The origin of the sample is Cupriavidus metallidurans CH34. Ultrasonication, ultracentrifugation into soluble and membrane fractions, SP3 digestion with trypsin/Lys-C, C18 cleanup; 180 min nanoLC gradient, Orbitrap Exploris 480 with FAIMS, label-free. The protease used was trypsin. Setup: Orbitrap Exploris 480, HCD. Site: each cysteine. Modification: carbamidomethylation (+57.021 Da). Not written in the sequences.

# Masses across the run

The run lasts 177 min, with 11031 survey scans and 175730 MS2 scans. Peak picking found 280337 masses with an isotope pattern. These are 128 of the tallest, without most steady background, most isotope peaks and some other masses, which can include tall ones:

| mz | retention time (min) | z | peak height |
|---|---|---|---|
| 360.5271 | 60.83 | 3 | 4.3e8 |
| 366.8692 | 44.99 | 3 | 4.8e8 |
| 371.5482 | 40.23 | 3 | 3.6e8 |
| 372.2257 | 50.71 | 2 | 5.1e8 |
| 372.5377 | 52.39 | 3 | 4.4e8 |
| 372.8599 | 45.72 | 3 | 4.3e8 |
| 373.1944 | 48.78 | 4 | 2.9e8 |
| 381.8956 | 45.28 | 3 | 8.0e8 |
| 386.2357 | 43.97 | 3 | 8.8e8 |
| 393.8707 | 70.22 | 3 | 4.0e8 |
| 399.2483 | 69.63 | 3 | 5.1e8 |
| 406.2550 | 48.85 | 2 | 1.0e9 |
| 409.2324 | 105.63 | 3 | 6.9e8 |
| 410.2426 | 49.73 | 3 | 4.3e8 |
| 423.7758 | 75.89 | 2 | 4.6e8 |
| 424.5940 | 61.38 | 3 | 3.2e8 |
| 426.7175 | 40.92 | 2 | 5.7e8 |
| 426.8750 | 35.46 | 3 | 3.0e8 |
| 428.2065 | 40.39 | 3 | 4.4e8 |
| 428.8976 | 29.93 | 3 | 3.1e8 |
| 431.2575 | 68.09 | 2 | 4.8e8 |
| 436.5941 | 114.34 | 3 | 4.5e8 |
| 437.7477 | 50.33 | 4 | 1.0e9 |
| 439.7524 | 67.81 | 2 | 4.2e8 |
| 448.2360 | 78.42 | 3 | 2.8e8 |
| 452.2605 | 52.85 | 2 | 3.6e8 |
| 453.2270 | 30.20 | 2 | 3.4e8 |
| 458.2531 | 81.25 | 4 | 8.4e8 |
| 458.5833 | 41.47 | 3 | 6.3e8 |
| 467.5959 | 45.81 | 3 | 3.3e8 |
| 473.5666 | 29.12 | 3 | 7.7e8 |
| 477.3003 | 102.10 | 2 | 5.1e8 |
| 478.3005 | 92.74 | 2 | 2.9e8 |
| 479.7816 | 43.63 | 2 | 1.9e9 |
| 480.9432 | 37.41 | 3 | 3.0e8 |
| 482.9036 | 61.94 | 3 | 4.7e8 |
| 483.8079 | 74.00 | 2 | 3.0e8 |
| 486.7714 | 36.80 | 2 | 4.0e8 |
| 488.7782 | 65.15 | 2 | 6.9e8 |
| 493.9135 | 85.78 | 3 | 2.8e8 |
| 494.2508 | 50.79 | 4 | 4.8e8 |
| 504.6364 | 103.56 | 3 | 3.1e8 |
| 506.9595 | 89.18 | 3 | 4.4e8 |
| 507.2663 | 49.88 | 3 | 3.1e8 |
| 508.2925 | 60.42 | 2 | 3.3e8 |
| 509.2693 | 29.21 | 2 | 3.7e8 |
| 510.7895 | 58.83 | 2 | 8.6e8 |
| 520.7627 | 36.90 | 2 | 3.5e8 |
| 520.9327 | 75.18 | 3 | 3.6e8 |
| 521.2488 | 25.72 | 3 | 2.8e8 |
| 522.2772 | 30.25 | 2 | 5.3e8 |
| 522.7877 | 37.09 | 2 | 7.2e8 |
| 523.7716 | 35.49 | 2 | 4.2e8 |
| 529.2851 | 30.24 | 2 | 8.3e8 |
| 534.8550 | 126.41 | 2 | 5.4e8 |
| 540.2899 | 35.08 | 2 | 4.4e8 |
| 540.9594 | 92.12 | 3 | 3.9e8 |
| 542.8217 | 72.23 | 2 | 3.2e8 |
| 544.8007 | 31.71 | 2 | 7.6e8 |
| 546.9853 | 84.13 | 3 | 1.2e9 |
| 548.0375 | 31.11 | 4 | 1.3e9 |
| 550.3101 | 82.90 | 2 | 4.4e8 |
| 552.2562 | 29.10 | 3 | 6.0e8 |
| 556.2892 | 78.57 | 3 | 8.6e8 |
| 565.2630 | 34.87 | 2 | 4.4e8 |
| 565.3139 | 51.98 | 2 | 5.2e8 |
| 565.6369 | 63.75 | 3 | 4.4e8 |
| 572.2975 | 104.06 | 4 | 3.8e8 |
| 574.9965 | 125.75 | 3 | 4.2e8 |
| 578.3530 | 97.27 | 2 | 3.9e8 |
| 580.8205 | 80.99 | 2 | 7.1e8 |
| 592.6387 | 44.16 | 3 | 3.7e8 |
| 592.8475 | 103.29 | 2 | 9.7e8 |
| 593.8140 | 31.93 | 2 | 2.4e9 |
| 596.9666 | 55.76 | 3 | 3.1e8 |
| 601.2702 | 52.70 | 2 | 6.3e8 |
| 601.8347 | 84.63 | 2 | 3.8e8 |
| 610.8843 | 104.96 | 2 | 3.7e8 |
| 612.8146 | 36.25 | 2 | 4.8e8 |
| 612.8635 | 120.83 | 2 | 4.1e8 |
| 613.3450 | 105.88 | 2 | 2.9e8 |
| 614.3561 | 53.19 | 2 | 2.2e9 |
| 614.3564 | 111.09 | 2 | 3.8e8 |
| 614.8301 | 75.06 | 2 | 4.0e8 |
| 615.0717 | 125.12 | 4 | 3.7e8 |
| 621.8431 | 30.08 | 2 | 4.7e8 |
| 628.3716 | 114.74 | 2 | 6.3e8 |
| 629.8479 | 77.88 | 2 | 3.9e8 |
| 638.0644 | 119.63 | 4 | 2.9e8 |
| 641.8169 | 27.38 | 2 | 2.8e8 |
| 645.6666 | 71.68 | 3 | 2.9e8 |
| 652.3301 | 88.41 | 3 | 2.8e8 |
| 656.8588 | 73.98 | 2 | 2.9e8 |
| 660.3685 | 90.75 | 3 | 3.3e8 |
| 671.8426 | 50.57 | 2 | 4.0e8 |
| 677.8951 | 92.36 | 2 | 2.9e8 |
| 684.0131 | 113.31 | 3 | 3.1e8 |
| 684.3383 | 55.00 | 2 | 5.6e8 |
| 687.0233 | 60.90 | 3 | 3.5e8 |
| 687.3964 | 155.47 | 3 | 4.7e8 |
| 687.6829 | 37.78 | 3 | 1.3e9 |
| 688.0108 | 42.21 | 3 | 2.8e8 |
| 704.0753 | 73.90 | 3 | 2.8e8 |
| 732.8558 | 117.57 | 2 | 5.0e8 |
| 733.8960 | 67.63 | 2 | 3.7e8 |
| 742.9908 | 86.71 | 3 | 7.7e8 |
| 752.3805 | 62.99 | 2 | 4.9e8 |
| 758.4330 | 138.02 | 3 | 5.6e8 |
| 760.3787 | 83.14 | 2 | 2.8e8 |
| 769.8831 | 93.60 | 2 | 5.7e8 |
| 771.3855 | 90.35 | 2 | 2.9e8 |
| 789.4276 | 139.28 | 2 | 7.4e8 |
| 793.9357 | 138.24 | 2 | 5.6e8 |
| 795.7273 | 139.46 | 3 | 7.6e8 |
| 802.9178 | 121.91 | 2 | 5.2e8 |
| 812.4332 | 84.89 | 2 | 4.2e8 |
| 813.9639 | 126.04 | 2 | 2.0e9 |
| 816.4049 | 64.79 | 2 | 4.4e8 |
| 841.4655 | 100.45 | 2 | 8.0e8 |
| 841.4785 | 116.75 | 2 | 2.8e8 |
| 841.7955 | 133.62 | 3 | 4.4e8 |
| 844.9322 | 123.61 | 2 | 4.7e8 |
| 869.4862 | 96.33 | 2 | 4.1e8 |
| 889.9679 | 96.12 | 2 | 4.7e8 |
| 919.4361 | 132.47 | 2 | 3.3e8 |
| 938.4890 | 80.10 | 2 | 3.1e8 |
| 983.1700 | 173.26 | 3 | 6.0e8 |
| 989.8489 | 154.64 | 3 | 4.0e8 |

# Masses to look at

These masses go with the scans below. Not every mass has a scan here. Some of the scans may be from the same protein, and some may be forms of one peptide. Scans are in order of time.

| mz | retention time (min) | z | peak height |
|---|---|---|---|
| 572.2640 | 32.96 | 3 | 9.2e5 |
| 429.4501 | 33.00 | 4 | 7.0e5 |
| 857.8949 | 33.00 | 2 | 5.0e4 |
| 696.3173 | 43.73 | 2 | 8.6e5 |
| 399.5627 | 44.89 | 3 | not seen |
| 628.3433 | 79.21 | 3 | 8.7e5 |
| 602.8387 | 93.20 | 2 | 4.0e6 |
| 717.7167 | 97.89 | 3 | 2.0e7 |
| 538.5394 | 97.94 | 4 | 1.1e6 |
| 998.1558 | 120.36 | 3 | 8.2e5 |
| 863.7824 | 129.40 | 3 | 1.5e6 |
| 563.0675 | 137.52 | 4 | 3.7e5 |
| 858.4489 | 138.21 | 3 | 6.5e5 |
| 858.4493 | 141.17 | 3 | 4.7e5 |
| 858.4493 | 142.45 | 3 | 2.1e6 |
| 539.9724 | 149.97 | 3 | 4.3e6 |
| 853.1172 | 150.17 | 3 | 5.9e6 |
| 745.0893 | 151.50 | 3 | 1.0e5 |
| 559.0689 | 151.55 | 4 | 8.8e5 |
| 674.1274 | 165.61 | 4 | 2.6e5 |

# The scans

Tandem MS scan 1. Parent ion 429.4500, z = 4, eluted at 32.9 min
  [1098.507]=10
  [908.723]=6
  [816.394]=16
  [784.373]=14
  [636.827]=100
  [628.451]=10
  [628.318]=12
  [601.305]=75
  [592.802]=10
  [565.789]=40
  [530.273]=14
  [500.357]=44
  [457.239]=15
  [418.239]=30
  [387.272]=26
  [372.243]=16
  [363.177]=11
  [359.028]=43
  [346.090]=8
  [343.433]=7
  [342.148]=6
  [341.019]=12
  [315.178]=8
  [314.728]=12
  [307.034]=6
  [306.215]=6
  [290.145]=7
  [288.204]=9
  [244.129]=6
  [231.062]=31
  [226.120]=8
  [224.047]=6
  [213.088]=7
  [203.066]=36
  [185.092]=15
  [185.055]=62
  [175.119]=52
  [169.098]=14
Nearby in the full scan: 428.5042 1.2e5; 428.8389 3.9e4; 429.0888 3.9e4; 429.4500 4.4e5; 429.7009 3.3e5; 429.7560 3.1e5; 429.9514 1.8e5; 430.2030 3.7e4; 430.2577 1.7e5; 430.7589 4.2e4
What it could be:
1. N(+0.98)DDPAAASRPWDKDR [highly likely, 90%]
Protein: 3-oxoacyl-[acyl-carrier-protein] synthase 2 (fabF, Q1LKM3)
Assigned peaks: 169.098: int. PA; 175.119: y(1); 185.092: int. DP-CO; 203.066: a(2); 213.088: int. DP; 231.062: b(2); 244.129: int. DK; 290.145: y(2); 315.178: int. ASR; 346.090: b(3); 418.239: y(3); 457.239: y(12) 3+; 530.273: y(8) 2+; 565.789: y(9) 2+; 592.802: y(10)-NH3 2+; 601.305: y(10) 2+; 628.318: y(11)-NH3 2+; 636.827: y(11) 2+; 816.394: y(6)

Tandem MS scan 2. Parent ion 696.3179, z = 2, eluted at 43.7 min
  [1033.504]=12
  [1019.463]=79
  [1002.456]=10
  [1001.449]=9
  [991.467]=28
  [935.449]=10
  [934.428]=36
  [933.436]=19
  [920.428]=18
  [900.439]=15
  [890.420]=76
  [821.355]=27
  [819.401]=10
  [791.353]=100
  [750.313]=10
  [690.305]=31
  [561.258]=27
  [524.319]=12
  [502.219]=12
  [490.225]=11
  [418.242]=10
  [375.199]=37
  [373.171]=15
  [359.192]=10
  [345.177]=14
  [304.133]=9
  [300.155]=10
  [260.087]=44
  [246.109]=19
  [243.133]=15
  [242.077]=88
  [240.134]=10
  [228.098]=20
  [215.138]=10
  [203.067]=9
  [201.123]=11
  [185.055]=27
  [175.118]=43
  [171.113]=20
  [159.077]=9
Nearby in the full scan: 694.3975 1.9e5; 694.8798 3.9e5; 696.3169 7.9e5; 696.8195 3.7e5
What it could be:
1. DSGLEVTEAN(+0.98)AER [almost certain, 99%]
Protein: 3-oxoacyl-[acyl-carrier-protein] synthase 2 (fabF, Q1LKM3)
Assigned peaks: 171.113: int. GL; 175.118: y(1); 185.055: b(2)-H2O; 201.123: int. VT; 203.067: b(2); 215.138: int. LE-CO; 242.077: b(3)-H2O; 243.133: int. LE; 260.087: b(3); 300.155: int. GLE; 345.177: a(4); 373.171: b(4); 375.199: y(3); 490.225: y(4); 502.219: b(5); 561.258: y(5); 690.305: y(6); 791.353: y(7); 890.420: y(8); 1001.449: y(9)-H2O; 1002.456: y(9)-H2O M+1; 1019.463: y(9)

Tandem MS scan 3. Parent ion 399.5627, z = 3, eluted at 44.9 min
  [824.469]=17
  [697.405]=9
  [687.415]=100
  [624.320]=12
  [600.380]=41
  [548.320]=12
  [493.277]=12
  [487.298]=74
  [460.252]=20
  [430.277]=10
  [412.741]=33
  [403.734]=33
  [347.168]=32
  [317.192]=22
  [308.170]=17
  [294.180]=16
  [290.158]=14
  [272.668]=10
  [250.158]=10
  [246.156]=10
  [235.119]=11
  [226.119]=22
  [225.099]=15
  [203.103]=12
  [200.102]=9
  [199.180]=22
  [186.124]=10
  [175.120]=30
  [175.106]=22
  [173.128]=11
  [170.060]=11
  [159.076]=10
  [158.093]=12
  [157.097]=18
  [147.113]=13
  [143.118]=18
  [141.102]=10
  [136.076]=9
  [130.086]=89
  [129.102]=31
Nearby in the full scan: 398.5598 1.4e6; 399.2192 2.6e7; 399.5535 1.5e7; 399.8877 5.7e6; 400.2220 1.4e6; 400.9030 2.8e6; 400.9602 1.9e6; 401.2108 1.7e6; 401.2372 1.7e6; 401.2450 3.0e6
What it could be:
1. TTGLHSIGLAAR [almost certain, 99%]
Protein: 3-oxoacyl-[acyl-carrier-protein] synthase 2 (fabF, Q1LKM3)
Assigned peaks: 158.093: y(1)-NH3; 159.076: int. TG; 175.106: a(2); 175.120: y(1); 203.103: b(2); 225.099: int. HS; 246.156: y(2); 308.170: int. GLH; 317.192: y(3); 403.734: y(8)-H2O 2+; 412.741: y(8) 2+; 430.277: y(4); 487.298: y(5); 548.320: y(11) 2+; 600.380: y(6); 687.415: y(7); 824.469: y(8)

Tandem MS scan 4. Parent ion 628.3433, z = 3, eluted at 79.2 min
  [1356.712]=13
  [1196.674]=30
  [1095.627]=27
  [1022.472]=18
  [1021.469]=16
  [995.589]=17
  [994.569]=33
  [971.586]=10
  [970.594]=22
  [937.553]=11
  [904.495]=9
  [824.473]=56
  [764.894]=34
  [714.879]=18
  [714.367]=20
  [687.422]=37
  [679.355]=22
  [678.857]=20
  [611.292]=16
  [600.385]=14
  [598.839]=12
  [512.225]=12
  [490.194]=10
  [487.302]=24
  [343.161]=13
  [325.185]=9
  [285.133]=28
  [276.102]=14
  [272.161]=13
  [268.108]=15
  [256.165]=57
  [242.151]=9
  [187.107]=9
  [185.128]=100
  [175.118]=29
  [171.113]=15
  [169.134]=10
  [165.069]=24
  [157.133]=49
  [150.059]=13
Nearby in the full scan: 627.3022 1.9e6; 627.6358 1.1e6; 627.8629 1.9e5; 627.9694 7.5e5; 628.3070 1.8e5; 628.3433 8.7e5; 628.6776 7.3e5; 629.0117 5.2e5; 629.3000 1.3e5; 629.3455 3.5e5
Against scan 3, the neutral mass is about 686.34 Da heavier. Shared peaks include scan 3's y(1), y(5), y(6), y(7) and y(8).
What it could be:
1. LAAVTACTTGLHSIGLAAR [almost certain, 99%]
Protein: 3-oxoacyl-[acyl-carrier-protein] synthase 2 (fabF, Q1LKM3)
Assigned peaks: 157.133: a(2); 171.113: int. AV; 175.118: y(1); 185.128: b(2); 242.151: int. AAV; 256.165: b(3); 272.161: int. AVT; 487.302: y(5); 598.839: y(12) 2+; 600.385: y(6); 678.857: y(13) 2+; 679.355: y(13) 2+ M+1; 687.422: y(7); 714.367: y(14) 2+; 764.894: y(15) 2+; 824.473: y(8); 937.553: y(9); 994.569: y(10); 1095.627: y(11); 1196.674: y(12); 1356.712: y(13)

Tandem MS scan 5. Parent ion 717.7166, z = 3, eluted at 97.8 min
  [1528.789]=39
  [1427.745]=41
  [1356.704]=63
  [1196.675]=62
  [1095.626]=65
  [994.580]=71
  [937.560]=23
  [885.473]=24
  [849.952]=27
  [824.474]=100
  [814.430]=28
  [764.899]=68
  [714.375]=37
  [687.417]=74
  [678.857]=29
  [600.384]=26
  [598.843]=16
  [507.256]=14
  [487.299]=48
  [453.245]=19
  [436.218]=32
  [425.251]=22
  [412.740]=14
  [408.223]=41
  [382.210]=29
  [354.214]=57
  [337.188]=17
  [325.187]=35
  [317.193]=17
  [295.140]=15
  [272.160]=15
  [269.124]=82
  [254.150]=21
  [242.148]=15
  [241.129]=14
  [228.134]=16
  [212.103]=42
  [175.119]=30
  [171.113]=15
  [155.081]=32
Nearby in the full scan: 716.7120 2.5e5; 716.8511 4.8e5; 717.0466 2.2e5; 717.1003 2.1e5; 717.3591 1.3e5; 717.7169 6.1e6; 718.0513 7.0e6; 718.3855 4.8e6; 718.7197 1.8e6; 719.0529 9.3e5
Compared with scan 4, the neutral mass is about 268.12 Da heavier. Shared peaks include that scan's y(10), y(11), y(12), y(12) 2+, y(13), y(13) 2+, y(14) 2+ and y(15) 2+. Shifted by that mass: that scan's b(2) to 453.245 (b(5) here).
What it could be:
1. GPNLAAVTACTTGLHSIGLAAR [almost certain, 99%]
Protein: 3-oxoacyl-[acyl-carrier-protein] synthase 2 (fabF, Q1LKM3)
Assigned peaks: 155.081: b(2); 171.113: int. AV; 175.119: y(1); 212.103: int. PN; 228.134: int. NL; 241.129: a(3); 242.148: int. AAV; 254.150: int. AVT-H2O; 269.124: b(3); 272.160: int. AVT; 317.193: y(3); 325.187: int. PNL; 354.214: a(4); 382.210: b(4); 412.740: y(8) 2+; 425.251: a(5); 436.218: b(5)-NH3; 453.245: b(5); 487.299: y(5); 507.256: b(6)-NH3; 598.843: y(12) 2+; 600.384: y(6); 678.857: y(13) 2+; 687.417: y(7); 714.375: y(14) 2+; 764.899: y(15) 2+; 814.430: y(16) 2+; 824.474: y(8); 849.952: y(17) 2+; 885.473: y(18) 2+; 937.560: y(9); 994.580: y(10); 1095.626: y(11); 1196.675: y(12); 1356.704: y(13); 1427.745: y(14); 1528.789: y(15)

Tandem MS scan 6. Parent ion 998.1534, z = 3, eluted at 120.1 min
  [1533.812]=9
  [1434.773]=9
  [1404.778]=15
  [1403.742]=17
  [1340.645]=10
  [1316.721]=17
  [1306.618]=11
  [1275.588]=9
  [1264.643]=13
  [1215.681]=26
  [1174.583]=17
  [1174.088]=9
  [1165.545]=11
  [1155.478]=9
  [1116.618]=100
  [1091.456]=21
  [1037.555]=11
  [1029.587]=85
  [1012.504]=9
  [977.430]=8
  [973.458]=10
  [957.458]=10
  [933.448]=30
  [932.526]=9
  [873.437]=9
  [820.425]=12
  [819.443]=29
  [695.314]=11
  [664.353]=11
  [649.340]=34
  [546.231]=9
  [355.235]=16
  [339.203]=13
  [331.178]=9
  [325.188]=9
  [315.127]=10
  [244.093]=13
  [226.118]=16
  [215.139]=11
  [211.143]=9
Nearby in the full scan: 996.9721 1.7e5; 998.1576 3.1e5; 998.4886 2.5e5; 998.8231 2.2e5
What it could be:
1. LIQAGDCDAM(+15.99)LAGGAESTVSPLGIGGFAAAR [highly likely, 90%]
Protein: 3-oxoacyl-[acyl-carrier-protein] synthase 2 (fabF, Q1LKM3)
Assigned peaks: 211.143: int. PL; 244.093: int. AGD; 315.127: int. GGAE; 355.235: b(3); 649.340: y(7); 819.443: y(9); 932.526: y(10); 1029.587: y(11); 1091.456: b(10); 1116.618: y(12); 1215.681: y(13); 1275.588: b(12); 1316.721: y(14); 1403.742: y(15)

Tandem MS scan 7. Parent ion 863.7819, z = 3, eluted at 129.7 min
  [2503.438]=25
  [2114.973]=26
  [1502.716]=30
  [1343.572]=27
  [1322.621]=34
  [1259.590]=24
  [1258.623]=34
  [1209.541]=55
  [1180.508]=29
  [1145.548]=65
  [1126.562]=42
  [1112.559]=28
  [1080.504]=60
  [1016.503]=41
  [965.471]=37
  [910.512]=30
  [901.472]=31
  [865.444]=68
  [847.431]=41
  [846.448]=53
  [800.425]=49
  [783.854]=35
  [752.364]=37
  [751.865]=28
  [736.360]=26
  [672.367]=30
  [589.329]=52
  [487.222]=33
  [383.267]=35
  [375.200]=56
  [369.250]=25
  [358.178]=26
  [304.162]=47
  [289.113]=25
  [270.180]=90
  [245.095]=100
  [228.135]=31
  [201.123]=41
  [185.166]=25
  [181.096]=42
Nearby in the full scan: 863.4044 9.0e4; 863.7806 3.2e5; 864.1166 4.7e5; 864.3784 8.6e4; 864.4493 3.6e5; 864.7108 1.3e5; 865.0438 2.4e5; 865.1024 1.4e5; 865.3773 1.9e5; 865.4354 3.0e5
What it could be:
1. IGVLVGSGIGGLPM(+15.99)IEDTQM(+15.99)TLAER [highly likely, 90%]
Protein: 3-oxoacyl-[acyl-carrier-protein] synthase 2 (fabF, Q1LKM3)
Assigned peaks: 228.135: int. GIG; 270.180: b(3); 304.162: y(2); 358.178: y(3)-NH3; 369.250: int. GVLV; 375.200: y(3); 383.267: b(4); 487.222: int. PM(+15.99)IE; 589.329: y(5); 672.367: y(6)-CH4SO; 736.360: y(6); 751.865: y(13)-CH4SO 2+; 752.364: y(13)-CH4SO 2+ M+1; 783.854: y(13) 2+; 800.425: y(7)-CH4SO; 901.472: y(8)-CH4SO; 965.471: y(8); 1016.503: y(9)-CH4SO; 1080.504: y(9); 1145.548: y(10)-CH4SO; 1209.541: y(10); 1258.623: y(11)-CH4SO; 1322.621: y(11); 1502.716: y(13)-CH4SO

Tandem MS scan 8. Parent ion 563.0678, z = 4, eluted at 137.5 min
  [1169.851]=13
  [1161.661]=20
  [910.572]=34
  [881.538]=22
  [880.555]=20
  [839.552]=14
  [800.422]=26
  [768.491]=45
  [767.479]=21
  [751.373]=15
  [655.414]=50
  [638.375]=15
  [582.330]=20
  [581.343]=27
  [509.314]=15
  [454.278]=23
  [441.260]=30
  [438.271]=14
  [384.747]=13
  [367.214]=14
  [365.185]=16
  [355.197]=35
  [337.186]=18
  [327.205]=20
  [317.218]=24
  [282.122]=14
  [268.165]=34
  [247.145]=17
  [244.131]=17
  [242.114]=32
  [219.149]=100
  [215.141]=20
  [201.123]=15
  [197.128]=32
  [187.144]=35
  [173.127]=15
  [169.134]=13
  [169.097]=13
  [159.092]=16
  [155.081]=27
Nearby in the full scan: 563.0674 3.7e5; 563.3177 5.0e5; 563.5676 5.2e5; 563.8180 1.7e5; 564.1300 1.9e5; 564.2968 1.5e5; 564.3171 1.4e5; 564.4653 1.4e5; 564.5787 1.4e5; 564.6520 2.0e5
What it could be:
1. FVPGSIINM(+15.99)ISGHLSIIHGLK [more likely than not, 65%]
2. FVP(+15.99)GSIINMISGHLSIIHGLK [less likely, 20%]
Protein: 3-oxoacyl-[acyl-carrier-protein] synthase 2 (fabF, Q1LKM3)
Assigned peaks (top candidate): 219.149: a(2); 242.114: int. PGS; 247.145: b(2); 282.122: int. SGH; 317.218: y(3); 355.197: int. PGSI; 454.278: y(4); 509.314: y(9) 2+; 581.343: y(11) 2+; 767.479: y(7); 880.555: y(8); 1161.661: y(11)

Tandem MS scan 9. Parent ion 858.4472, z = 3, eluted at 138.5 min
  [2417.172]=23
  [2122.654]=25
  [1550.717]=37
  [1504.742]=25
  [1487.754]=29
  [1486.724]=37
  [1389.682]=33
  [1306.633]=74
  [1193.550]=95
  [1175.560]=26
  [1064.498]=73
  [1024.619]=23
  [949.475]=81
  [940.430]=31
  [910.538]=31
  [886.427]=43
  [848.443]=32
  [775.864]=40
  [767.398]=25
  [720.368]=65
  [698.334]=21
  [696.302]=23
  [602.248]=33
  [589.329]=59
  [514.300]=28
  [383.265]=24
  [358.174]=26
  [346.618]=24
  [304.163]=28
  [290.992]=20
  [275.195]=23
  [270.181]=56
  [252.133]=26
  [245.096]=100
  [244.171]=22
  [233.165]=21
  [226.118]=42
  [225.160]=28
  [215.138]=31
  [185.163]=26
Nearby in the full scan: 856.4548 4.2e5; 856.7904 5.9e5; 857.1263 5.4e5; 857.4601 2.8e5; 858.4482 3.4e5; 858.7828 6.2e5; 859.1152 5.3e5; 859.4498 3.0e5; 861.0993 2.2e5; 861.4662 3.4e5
Relative to scan 7, this peptide measures about 16.00 Da lighter. Shared peaks include that scan's b(3), b(4), y(2) and y(5). Moved by the same mass: scan 7's y(6) to 720.368, y(8) to 949.475, y(9) to 1064.498, y(10) to 1193.550, y(11) to 1306.633.
What it could be:
1. IGVLVGSGIGGLPM(+15.99)IEDTQMTLAER [almost certain, 99%]
Protein: 3-oxoacyl-[acyl-carrier-protein] synthase 2 (fabF, Q1LKM3)
Assigned peaks: 215.138: int. TL; 245.096: int. PM(+15.99); 270.181: b(3); 304.163: y(2); 358.174: y(3)-NH3; 383.265: b(4); 589.329: y(5); 602.248: int. PM(+15.99)IED; 720.368: y(6); 775.864: y(13) 2+; 848.443: y(7); 910.538: b(11); 949.475: y(8); 1064.498: y(9); 1193.550: y(10); 1306.633: y(11); 1486.724: y(13)-CH4SO; 1550.717: y(13)

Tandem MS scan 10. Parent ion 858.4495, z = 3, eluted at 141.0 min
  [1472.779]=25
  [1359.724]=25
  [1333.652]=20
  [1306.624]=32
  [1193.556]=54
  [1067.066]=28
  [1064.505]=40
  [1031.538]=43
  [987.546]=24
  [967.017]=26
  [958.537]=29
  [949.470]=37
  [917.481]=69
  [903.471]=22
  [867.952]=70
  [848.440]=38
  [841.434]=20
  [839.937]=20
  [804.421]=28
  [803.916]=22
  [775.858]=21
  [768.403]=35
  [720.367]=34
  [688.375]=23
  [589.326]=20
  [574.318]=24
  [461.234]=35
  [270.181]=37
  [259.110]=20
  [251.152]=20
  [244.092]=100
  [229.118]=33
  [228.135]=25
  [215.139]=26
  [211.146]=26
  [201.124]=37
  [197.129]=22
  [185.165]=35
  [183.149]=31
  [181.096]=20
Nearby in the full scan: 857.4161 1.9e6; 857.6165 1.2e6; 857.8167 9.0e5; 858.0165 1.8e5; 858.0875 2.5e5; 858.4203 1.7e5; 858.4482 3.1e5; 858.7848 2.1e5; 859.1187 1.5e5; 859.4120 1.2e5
Same precursor as scan 9, but 2 min later. The peaks in common include scan 9's b(3), y(5), y(6), y(8), y(9), y(10), y(11) and y(13) 2+.
What it could be:
1. IGVLVGSGIGGLPM(+15.99)IEDTQMTLAER [highly likely, 90%]
Protein: 3-oxoacyl-[acyl-carrier-protein] synthase 2 (fabF, Q1LKM3)
Assigned peaks: 228.135: int. GIG; 270.181: b(3); 589.326: y(5); 720.367: y(6); 775.858: y(13) 2+; 949.470: y(8); 1064.505: y(9); 1193.556: y(10); 1306.624: y(11)

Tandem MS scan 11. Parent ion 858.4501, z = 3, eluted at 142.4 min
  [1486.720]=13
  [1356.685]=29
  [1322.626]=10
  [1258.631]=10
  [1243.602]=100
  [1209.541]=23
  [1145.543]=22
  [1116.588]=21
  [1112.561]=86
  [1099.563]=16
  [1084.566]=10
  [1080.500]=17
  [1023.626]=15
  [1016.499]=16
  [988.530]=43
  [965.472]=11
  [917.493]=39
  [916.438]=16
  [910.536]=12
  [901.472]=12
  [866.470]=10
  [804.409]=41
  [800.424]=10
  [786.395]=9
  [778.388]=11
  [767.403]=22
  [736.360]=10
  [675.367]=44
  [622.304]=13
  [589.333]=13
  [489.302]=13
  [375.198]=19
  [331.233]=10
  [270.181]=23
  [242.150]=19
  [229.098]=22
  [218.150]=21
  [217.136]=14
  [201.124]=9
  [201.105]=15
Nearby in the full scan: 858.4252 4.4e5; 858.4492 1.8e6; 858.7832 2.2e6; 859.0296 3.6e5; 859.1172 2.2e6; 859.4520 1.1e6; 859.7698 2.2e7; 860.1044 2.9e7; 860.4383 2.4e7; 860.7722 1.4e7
The same precursor as scan 9, but 4 min later. A modification may sit on another residue here, which would move the fragments between the two sites. Shared peaks include that scan's b(3), b(11) and y(5).
What it could be:
1. IGVLVGSGIGGLPMIEDTQM(+15.99)TLAER [highly likely, 90%]
Protein: 3-oxoacyl-[acyl-carrier-protein] synthase 2 (fabF, Q1LKM3)
Assigned peaks: 270.181: b(3); 375.198: y(3); 589.333: y(5); 736.360: y(6); 800.424: y(7)-CH4SO; 901.472: y(8)-CH4SO; 910.536: b(11); 965.472: y(8); 1016.499: y(9)-CH4SO; 1023.626: b(12); 1080.500: y(9); 1145.543: y(10)-CH4SO; 1209.541: y(10); 1258.631: y(11)-CH4SO; 1322.626: y(11); 1486.720: y(13)-CH4SO

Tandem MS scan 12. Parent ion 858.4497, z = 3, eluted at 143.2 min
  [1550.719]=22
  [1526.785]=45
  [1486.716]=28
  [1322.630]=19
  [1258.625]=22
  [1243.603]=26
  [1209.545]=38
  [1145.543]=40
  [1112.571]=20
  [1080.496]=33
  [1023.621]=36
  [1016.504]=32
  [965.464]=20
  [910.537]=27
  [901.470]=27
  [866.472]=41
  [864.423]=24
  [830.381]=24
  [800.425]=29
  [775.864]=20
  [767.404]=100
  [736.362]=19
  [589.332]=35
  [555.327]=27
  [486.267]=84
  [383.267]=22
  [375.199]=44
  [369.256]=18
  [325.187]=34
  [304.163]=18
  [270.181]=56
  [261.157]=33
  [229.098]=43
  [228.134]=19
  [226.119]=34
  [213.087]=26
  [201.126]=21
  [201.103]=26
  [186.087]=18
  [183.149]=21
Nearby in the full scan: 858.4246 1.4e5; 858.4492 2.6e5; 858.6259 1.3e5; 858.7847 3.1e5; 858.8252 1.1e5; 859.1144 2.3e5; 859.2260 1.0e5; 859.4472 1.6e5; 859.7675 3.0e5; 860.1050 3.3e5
Same precursor as scan 10, but 2 min later. A modification may sit on another residue here, which would move the fragments between the two sites. The peaks in common include that scan's b(3), y(5) and y(13) 2+.
What it could be:
1. IGVLVGSGIGGLPMIEDTQM(+15.99)TLAER [almost certain, 99%]
Protein: 3-oxoacyl-[acyl-carrier-protein] synthase 2 (fabF, Q1LKM3)
Assigned peaks: 228.134: int. GIG; 270.181: b(3); 304.163: y(2); 325.187: int. GGLP; 375.199: y(3); 383.267: b(4); 589.332: y(5); 736.362: y(6); 775.864: y(13) 2+; 800.425: y(7)-CH4SO; 864.423: y(7); 901.470: y(8)-CH4SO; 910.537: b(11); 965.464: y(8); 1016.504: y(9)-CH4SO; 1023.621: b(12); 1080.496: y(9); 1145.543: y(10)-CH4SO; 1209.545: y(10); 1258.625: y(11)-CH4SO; 1322.630: y(11); 1486.716: y(13)-CH4SO; 1550.719: y(13)

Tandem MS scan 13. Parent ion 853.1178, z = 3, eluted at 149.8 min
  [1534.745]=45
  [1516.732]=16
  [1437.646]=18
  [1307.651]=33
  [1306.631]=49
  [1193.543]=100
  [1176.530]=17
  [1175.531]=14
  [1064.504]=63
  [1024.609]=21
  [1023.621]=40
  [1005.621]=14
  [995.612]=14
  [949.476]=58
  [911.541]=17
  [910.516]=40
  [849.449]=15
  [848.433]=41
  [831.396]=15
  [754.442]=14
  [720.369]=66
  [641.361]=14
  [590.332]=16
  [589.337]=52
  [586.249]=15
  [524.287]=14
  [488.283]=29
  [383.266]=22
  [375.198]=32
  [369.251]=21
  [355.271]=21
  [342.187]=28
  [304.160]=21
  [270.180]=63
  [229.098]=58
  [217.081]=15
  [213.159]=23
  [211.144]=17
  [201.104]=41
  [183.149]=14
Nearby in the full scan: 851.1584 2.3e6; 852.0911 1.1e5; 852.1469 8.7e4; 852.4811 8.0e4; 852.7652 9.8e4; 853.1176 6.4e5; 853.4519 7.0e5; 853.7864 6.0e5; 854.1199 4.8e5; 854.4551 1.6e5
Against scan 9, the neutral mass is about 15.99 Da lighter. The peaks in common include scan 9's y(2), y(5), y(6), y(7), y(8), y(9), y(10) and y(11). Shifted by that mass: scan 9's y(13) to 1534.745.
What it could be:
1. IGVLVGSGIGGLPMIEDTQMTLAER [almost certain, 99%]
Protein: 3-oxoacyl-[acyl-carrier-protein] synthase 2 (fabF, Q1LKM3)
Assigned peaks: 183.149: int. LP-CO; 211.144: int. LP; 213.159: int. VL; 217.081: int. DT; 270.180: b(3); 304.160: y(2); 342.187: int. LPM; 355.271: a(4); 369.251: int. GVLV; 375.198: y(3); 383.266: b(4); 488.283: y(4); 589.337: y(5); 720.369: y(6); 831.396: y(7)-NH3; 848.433: y(7); 949.476: y(8); 1005.621: b(12)-H2O; 1023.621: b(12); 1064.504: y(9); 1175.531: y(10)-H2O; 1176.530: y(10)-NH3; 1193.543: y(10); 1306.631: y(11); 1516.732: y(13)-H2O; 1534.745: y(13)

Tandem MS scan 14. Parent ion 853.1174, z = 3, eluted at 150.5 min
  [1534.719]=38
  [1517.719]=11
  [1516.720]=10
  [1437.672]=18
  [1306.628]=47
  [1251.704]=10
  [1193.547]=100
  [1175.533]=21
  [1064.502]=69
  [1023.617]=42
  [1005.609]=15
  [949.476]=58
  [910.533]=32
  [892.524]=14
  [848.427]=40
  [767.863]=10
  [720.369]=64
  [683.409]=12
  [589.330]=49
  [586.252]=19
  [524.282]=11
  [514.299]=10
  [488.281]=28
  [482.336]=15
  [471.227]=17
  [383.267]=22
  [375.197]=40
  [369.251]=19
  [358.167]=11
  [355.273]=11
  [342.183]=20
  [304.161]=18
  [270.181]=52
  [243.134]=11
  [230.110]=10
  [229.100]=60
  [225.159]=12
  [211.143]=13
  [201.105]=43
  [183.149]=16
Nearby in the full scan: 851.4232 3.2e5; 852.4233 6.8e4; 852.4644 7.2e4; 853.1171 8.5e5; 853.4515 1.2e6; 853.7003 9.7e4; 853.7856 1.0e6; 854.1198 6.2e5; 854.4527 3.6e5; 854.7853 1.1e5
Same precursor as scan 13. Shared peaks include scan 13's y(5), y(6), y(7), y(8), y(9), y(10), y(11) and y(13).
What it could be:
1. IGVLVGSGIGGLPMIEDTQMTLAER [almost certain, 99%]
Protein: 3-oxoacyl-[acyl-carrier-protein] synthase 2 (fabF, Q1LKM3)
Assigned peaks: 183.149: int. LP-CO; 201.105: int. PM-CO; 211.143: int. LP; 229.100: int. PM; 243.134: int. IE; 270.181: b(3); 304.161: y(2); 342.183: int. LPM; 355.273: a(4); 358.167: y(3)-NH3; 369.251: int. GVLV; 375.197: y(3); 383.267: b(4); 471.227: int. PMIE; 482.336: b(5); 488.281: y(4); 586.252: int. PMIED; 589.330: y(5); 683.409: b(8); 720.369: y(6); 767.863: y(13) 2+; 848.427: y(7); 892.524: b(11)-H2O; 910.533: b(11); 949.476: y(8); 1005.609: b(12)-H2O; 1023.617: b(12); 1064.502: y(9); 1175.533: y(10)-H2O; 1193.547: y(10); 1251.704: b(14); 1306.628: y(11); 1437.672: y(12); 1516.720: y(13)-H2O; 1517.719: y(13)-H2O M+1; 1534.719: y(13)

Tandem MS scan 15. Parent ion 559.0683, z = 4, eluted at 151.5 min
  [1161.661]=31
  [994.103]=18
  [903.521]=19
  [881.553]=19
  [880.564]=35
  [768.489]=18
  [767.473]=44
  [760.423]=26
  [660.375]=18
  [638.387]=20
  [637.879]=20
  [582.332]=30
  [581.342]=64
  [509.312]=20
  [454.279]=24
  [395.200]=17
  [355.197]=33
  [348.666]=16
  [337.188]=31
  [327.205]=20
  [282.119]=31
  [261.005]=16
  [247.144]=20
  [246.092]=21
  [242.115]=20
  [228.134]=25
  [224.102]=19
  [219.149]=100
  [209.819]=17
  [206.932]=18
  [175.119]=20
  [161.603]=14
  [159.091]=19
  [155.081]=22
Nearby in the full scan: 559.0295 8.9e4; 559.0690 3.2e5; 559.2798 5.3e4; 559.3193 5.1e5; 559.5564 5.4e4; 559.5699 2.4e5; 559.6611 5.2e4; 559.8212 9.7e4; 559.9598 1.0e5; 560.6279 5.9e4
What it could be:
1. FVPGSIINMISGHLSIIHGLK [highly likely, 90%]
Protein: 3-oxoacyl-[acyl-carrier-protein] synthase 2 (fabF, Q1LKM3)
Assigned peaks: 155.081: int. PG; 219.149: a(2); 224.102: int. PGS-H2O; 228.134: int. IN; 242.115: int. PGS; 246.092: int. NM; 247.144: b(2); 282.119: int. SGH; 355.197: int. PGSI; 395.200: int. ISGH; 454.279: y(4); 509.312: y(9) 2+; 581.342: y(11) 2+; 637.879: y(12) 2+; 760.423: y(14) 2+; 767.473: y(7); 880.564: y(8); 1161.661: y(11)

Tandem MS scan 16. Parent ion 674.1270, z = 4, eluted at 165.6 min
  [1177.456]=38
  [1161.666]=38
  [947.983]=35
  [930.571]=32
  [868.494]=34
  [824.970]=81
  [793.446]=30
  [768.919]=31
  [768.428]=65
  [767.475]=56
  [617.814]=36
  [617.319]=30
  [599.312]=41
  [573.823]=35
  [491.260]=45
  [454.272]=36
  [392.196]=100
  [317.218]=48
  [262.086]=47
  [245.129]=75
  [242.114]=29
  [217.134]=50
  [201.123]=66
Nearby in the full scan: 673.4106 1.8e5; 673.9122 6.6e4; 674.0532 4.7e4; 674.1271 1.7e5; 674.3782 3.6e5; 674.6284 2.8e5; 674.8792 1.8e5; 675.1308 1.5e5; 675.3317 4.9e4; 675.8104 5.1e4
Against scan 15, this peptide measures about 460.23 Da heavier. Shared peaks include that scan's y(4), y(7) and y(11).
What it could be:
1. ISPFFVPGSIINM(+15.99)ISGHLSIIHGLK [highly likely, 90%]
Protein: 3-oxoacyl-[acyl-carrier-protein] synthase 2 (fabF, Q1LKM3)
Assigned peaks: 201.123: b(2); 242.114: int. PGS; 317.218: y(3); 392.196: int. PFF; 454.272: y(4); 767.475: y(7); 768.428: y(14) 2+; 824.970: y(15) 2+; 1161.666: y(11)

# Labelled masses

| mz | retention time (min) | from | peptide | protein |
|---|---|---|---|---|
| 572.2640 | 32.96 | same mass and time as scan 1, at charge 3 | N(+0.98)DDPAAASRPWDKDR | fabF |
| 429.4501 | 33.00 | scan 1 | N(+0.98)DDPAAASRPWDKDR | fabF |
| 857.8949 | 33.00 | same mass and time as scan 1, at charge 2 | N(+0.98)DDPAAASRPWDKDR | fabF |
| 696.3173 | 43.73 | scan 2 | DSGLEVTEAN(+0.98)AER | fabF |
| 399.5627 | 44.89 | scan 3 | TTGLHSIGLAAR | fabF |
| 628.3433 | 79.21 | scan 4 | LAAVTACTTGLHSIGLAAR | fabF |
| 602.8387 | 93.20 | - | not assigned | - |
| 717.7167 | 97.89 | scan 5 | GPNLAAVTACTTGLHSIGLAAR | fabF |
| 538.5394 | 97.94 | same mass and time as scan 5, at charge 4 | GPNLAAVTACTTGLHSIGLAAR | fabF |
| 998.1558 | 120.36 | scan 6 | LIQAGDCDAM(+15.99)LAGGAESTVSPLGIGGFAAAR | fabF |
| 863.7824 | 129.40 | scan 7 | IGVLVGSGIGGLPM(+15.99)IEDTQM(+15.99)TLAER | fabF |
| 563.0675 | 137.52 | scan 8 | FVPGSIINM(+15.99)ISGHLSIIHGLK (site uncertain) | fabF |
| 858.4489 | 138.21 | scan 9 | IGVLVGSGIGGLPM(+15.99)IEDTQMTLAER | fabF |
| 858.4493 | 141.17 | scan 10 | IGVLVGSGIGGLPM(+15.99)IEDTQMTLAER | fabF |
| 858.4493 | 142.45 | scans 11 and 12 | IGVLVGSGIGGLPMIEDTQM(+15.99)TLAER | fabF |
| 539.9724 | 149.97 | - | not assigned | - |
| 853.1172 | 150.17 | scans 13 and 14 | IGVLVGSGIGGLPMIEDTQMTLAER | fabF |
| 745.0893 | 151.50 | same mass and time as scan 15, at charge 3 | FVPGSIINMISGHLSIIHGLK | fabF |
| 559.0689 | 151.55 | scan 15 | FVPGSIINMISGHLSIIHGLK | fabF |
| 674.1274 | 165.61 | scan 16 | ISPFFVPGSIINM(+15.99)ISGHLSIIHGLK | fabF |

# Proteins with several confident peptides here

- Scans 1, 2, 3, 4, 5, 6, 7, 8, 9, 10, 11, 12, 13, 14, 15 and 16: 9 peptides of 3-oxoacyl-[acyl-carrier-protein] synthase 2 (fabF, Q1LKM3). These scans cover residues 88-125, 130-207 and 213-227 of its 410 residues.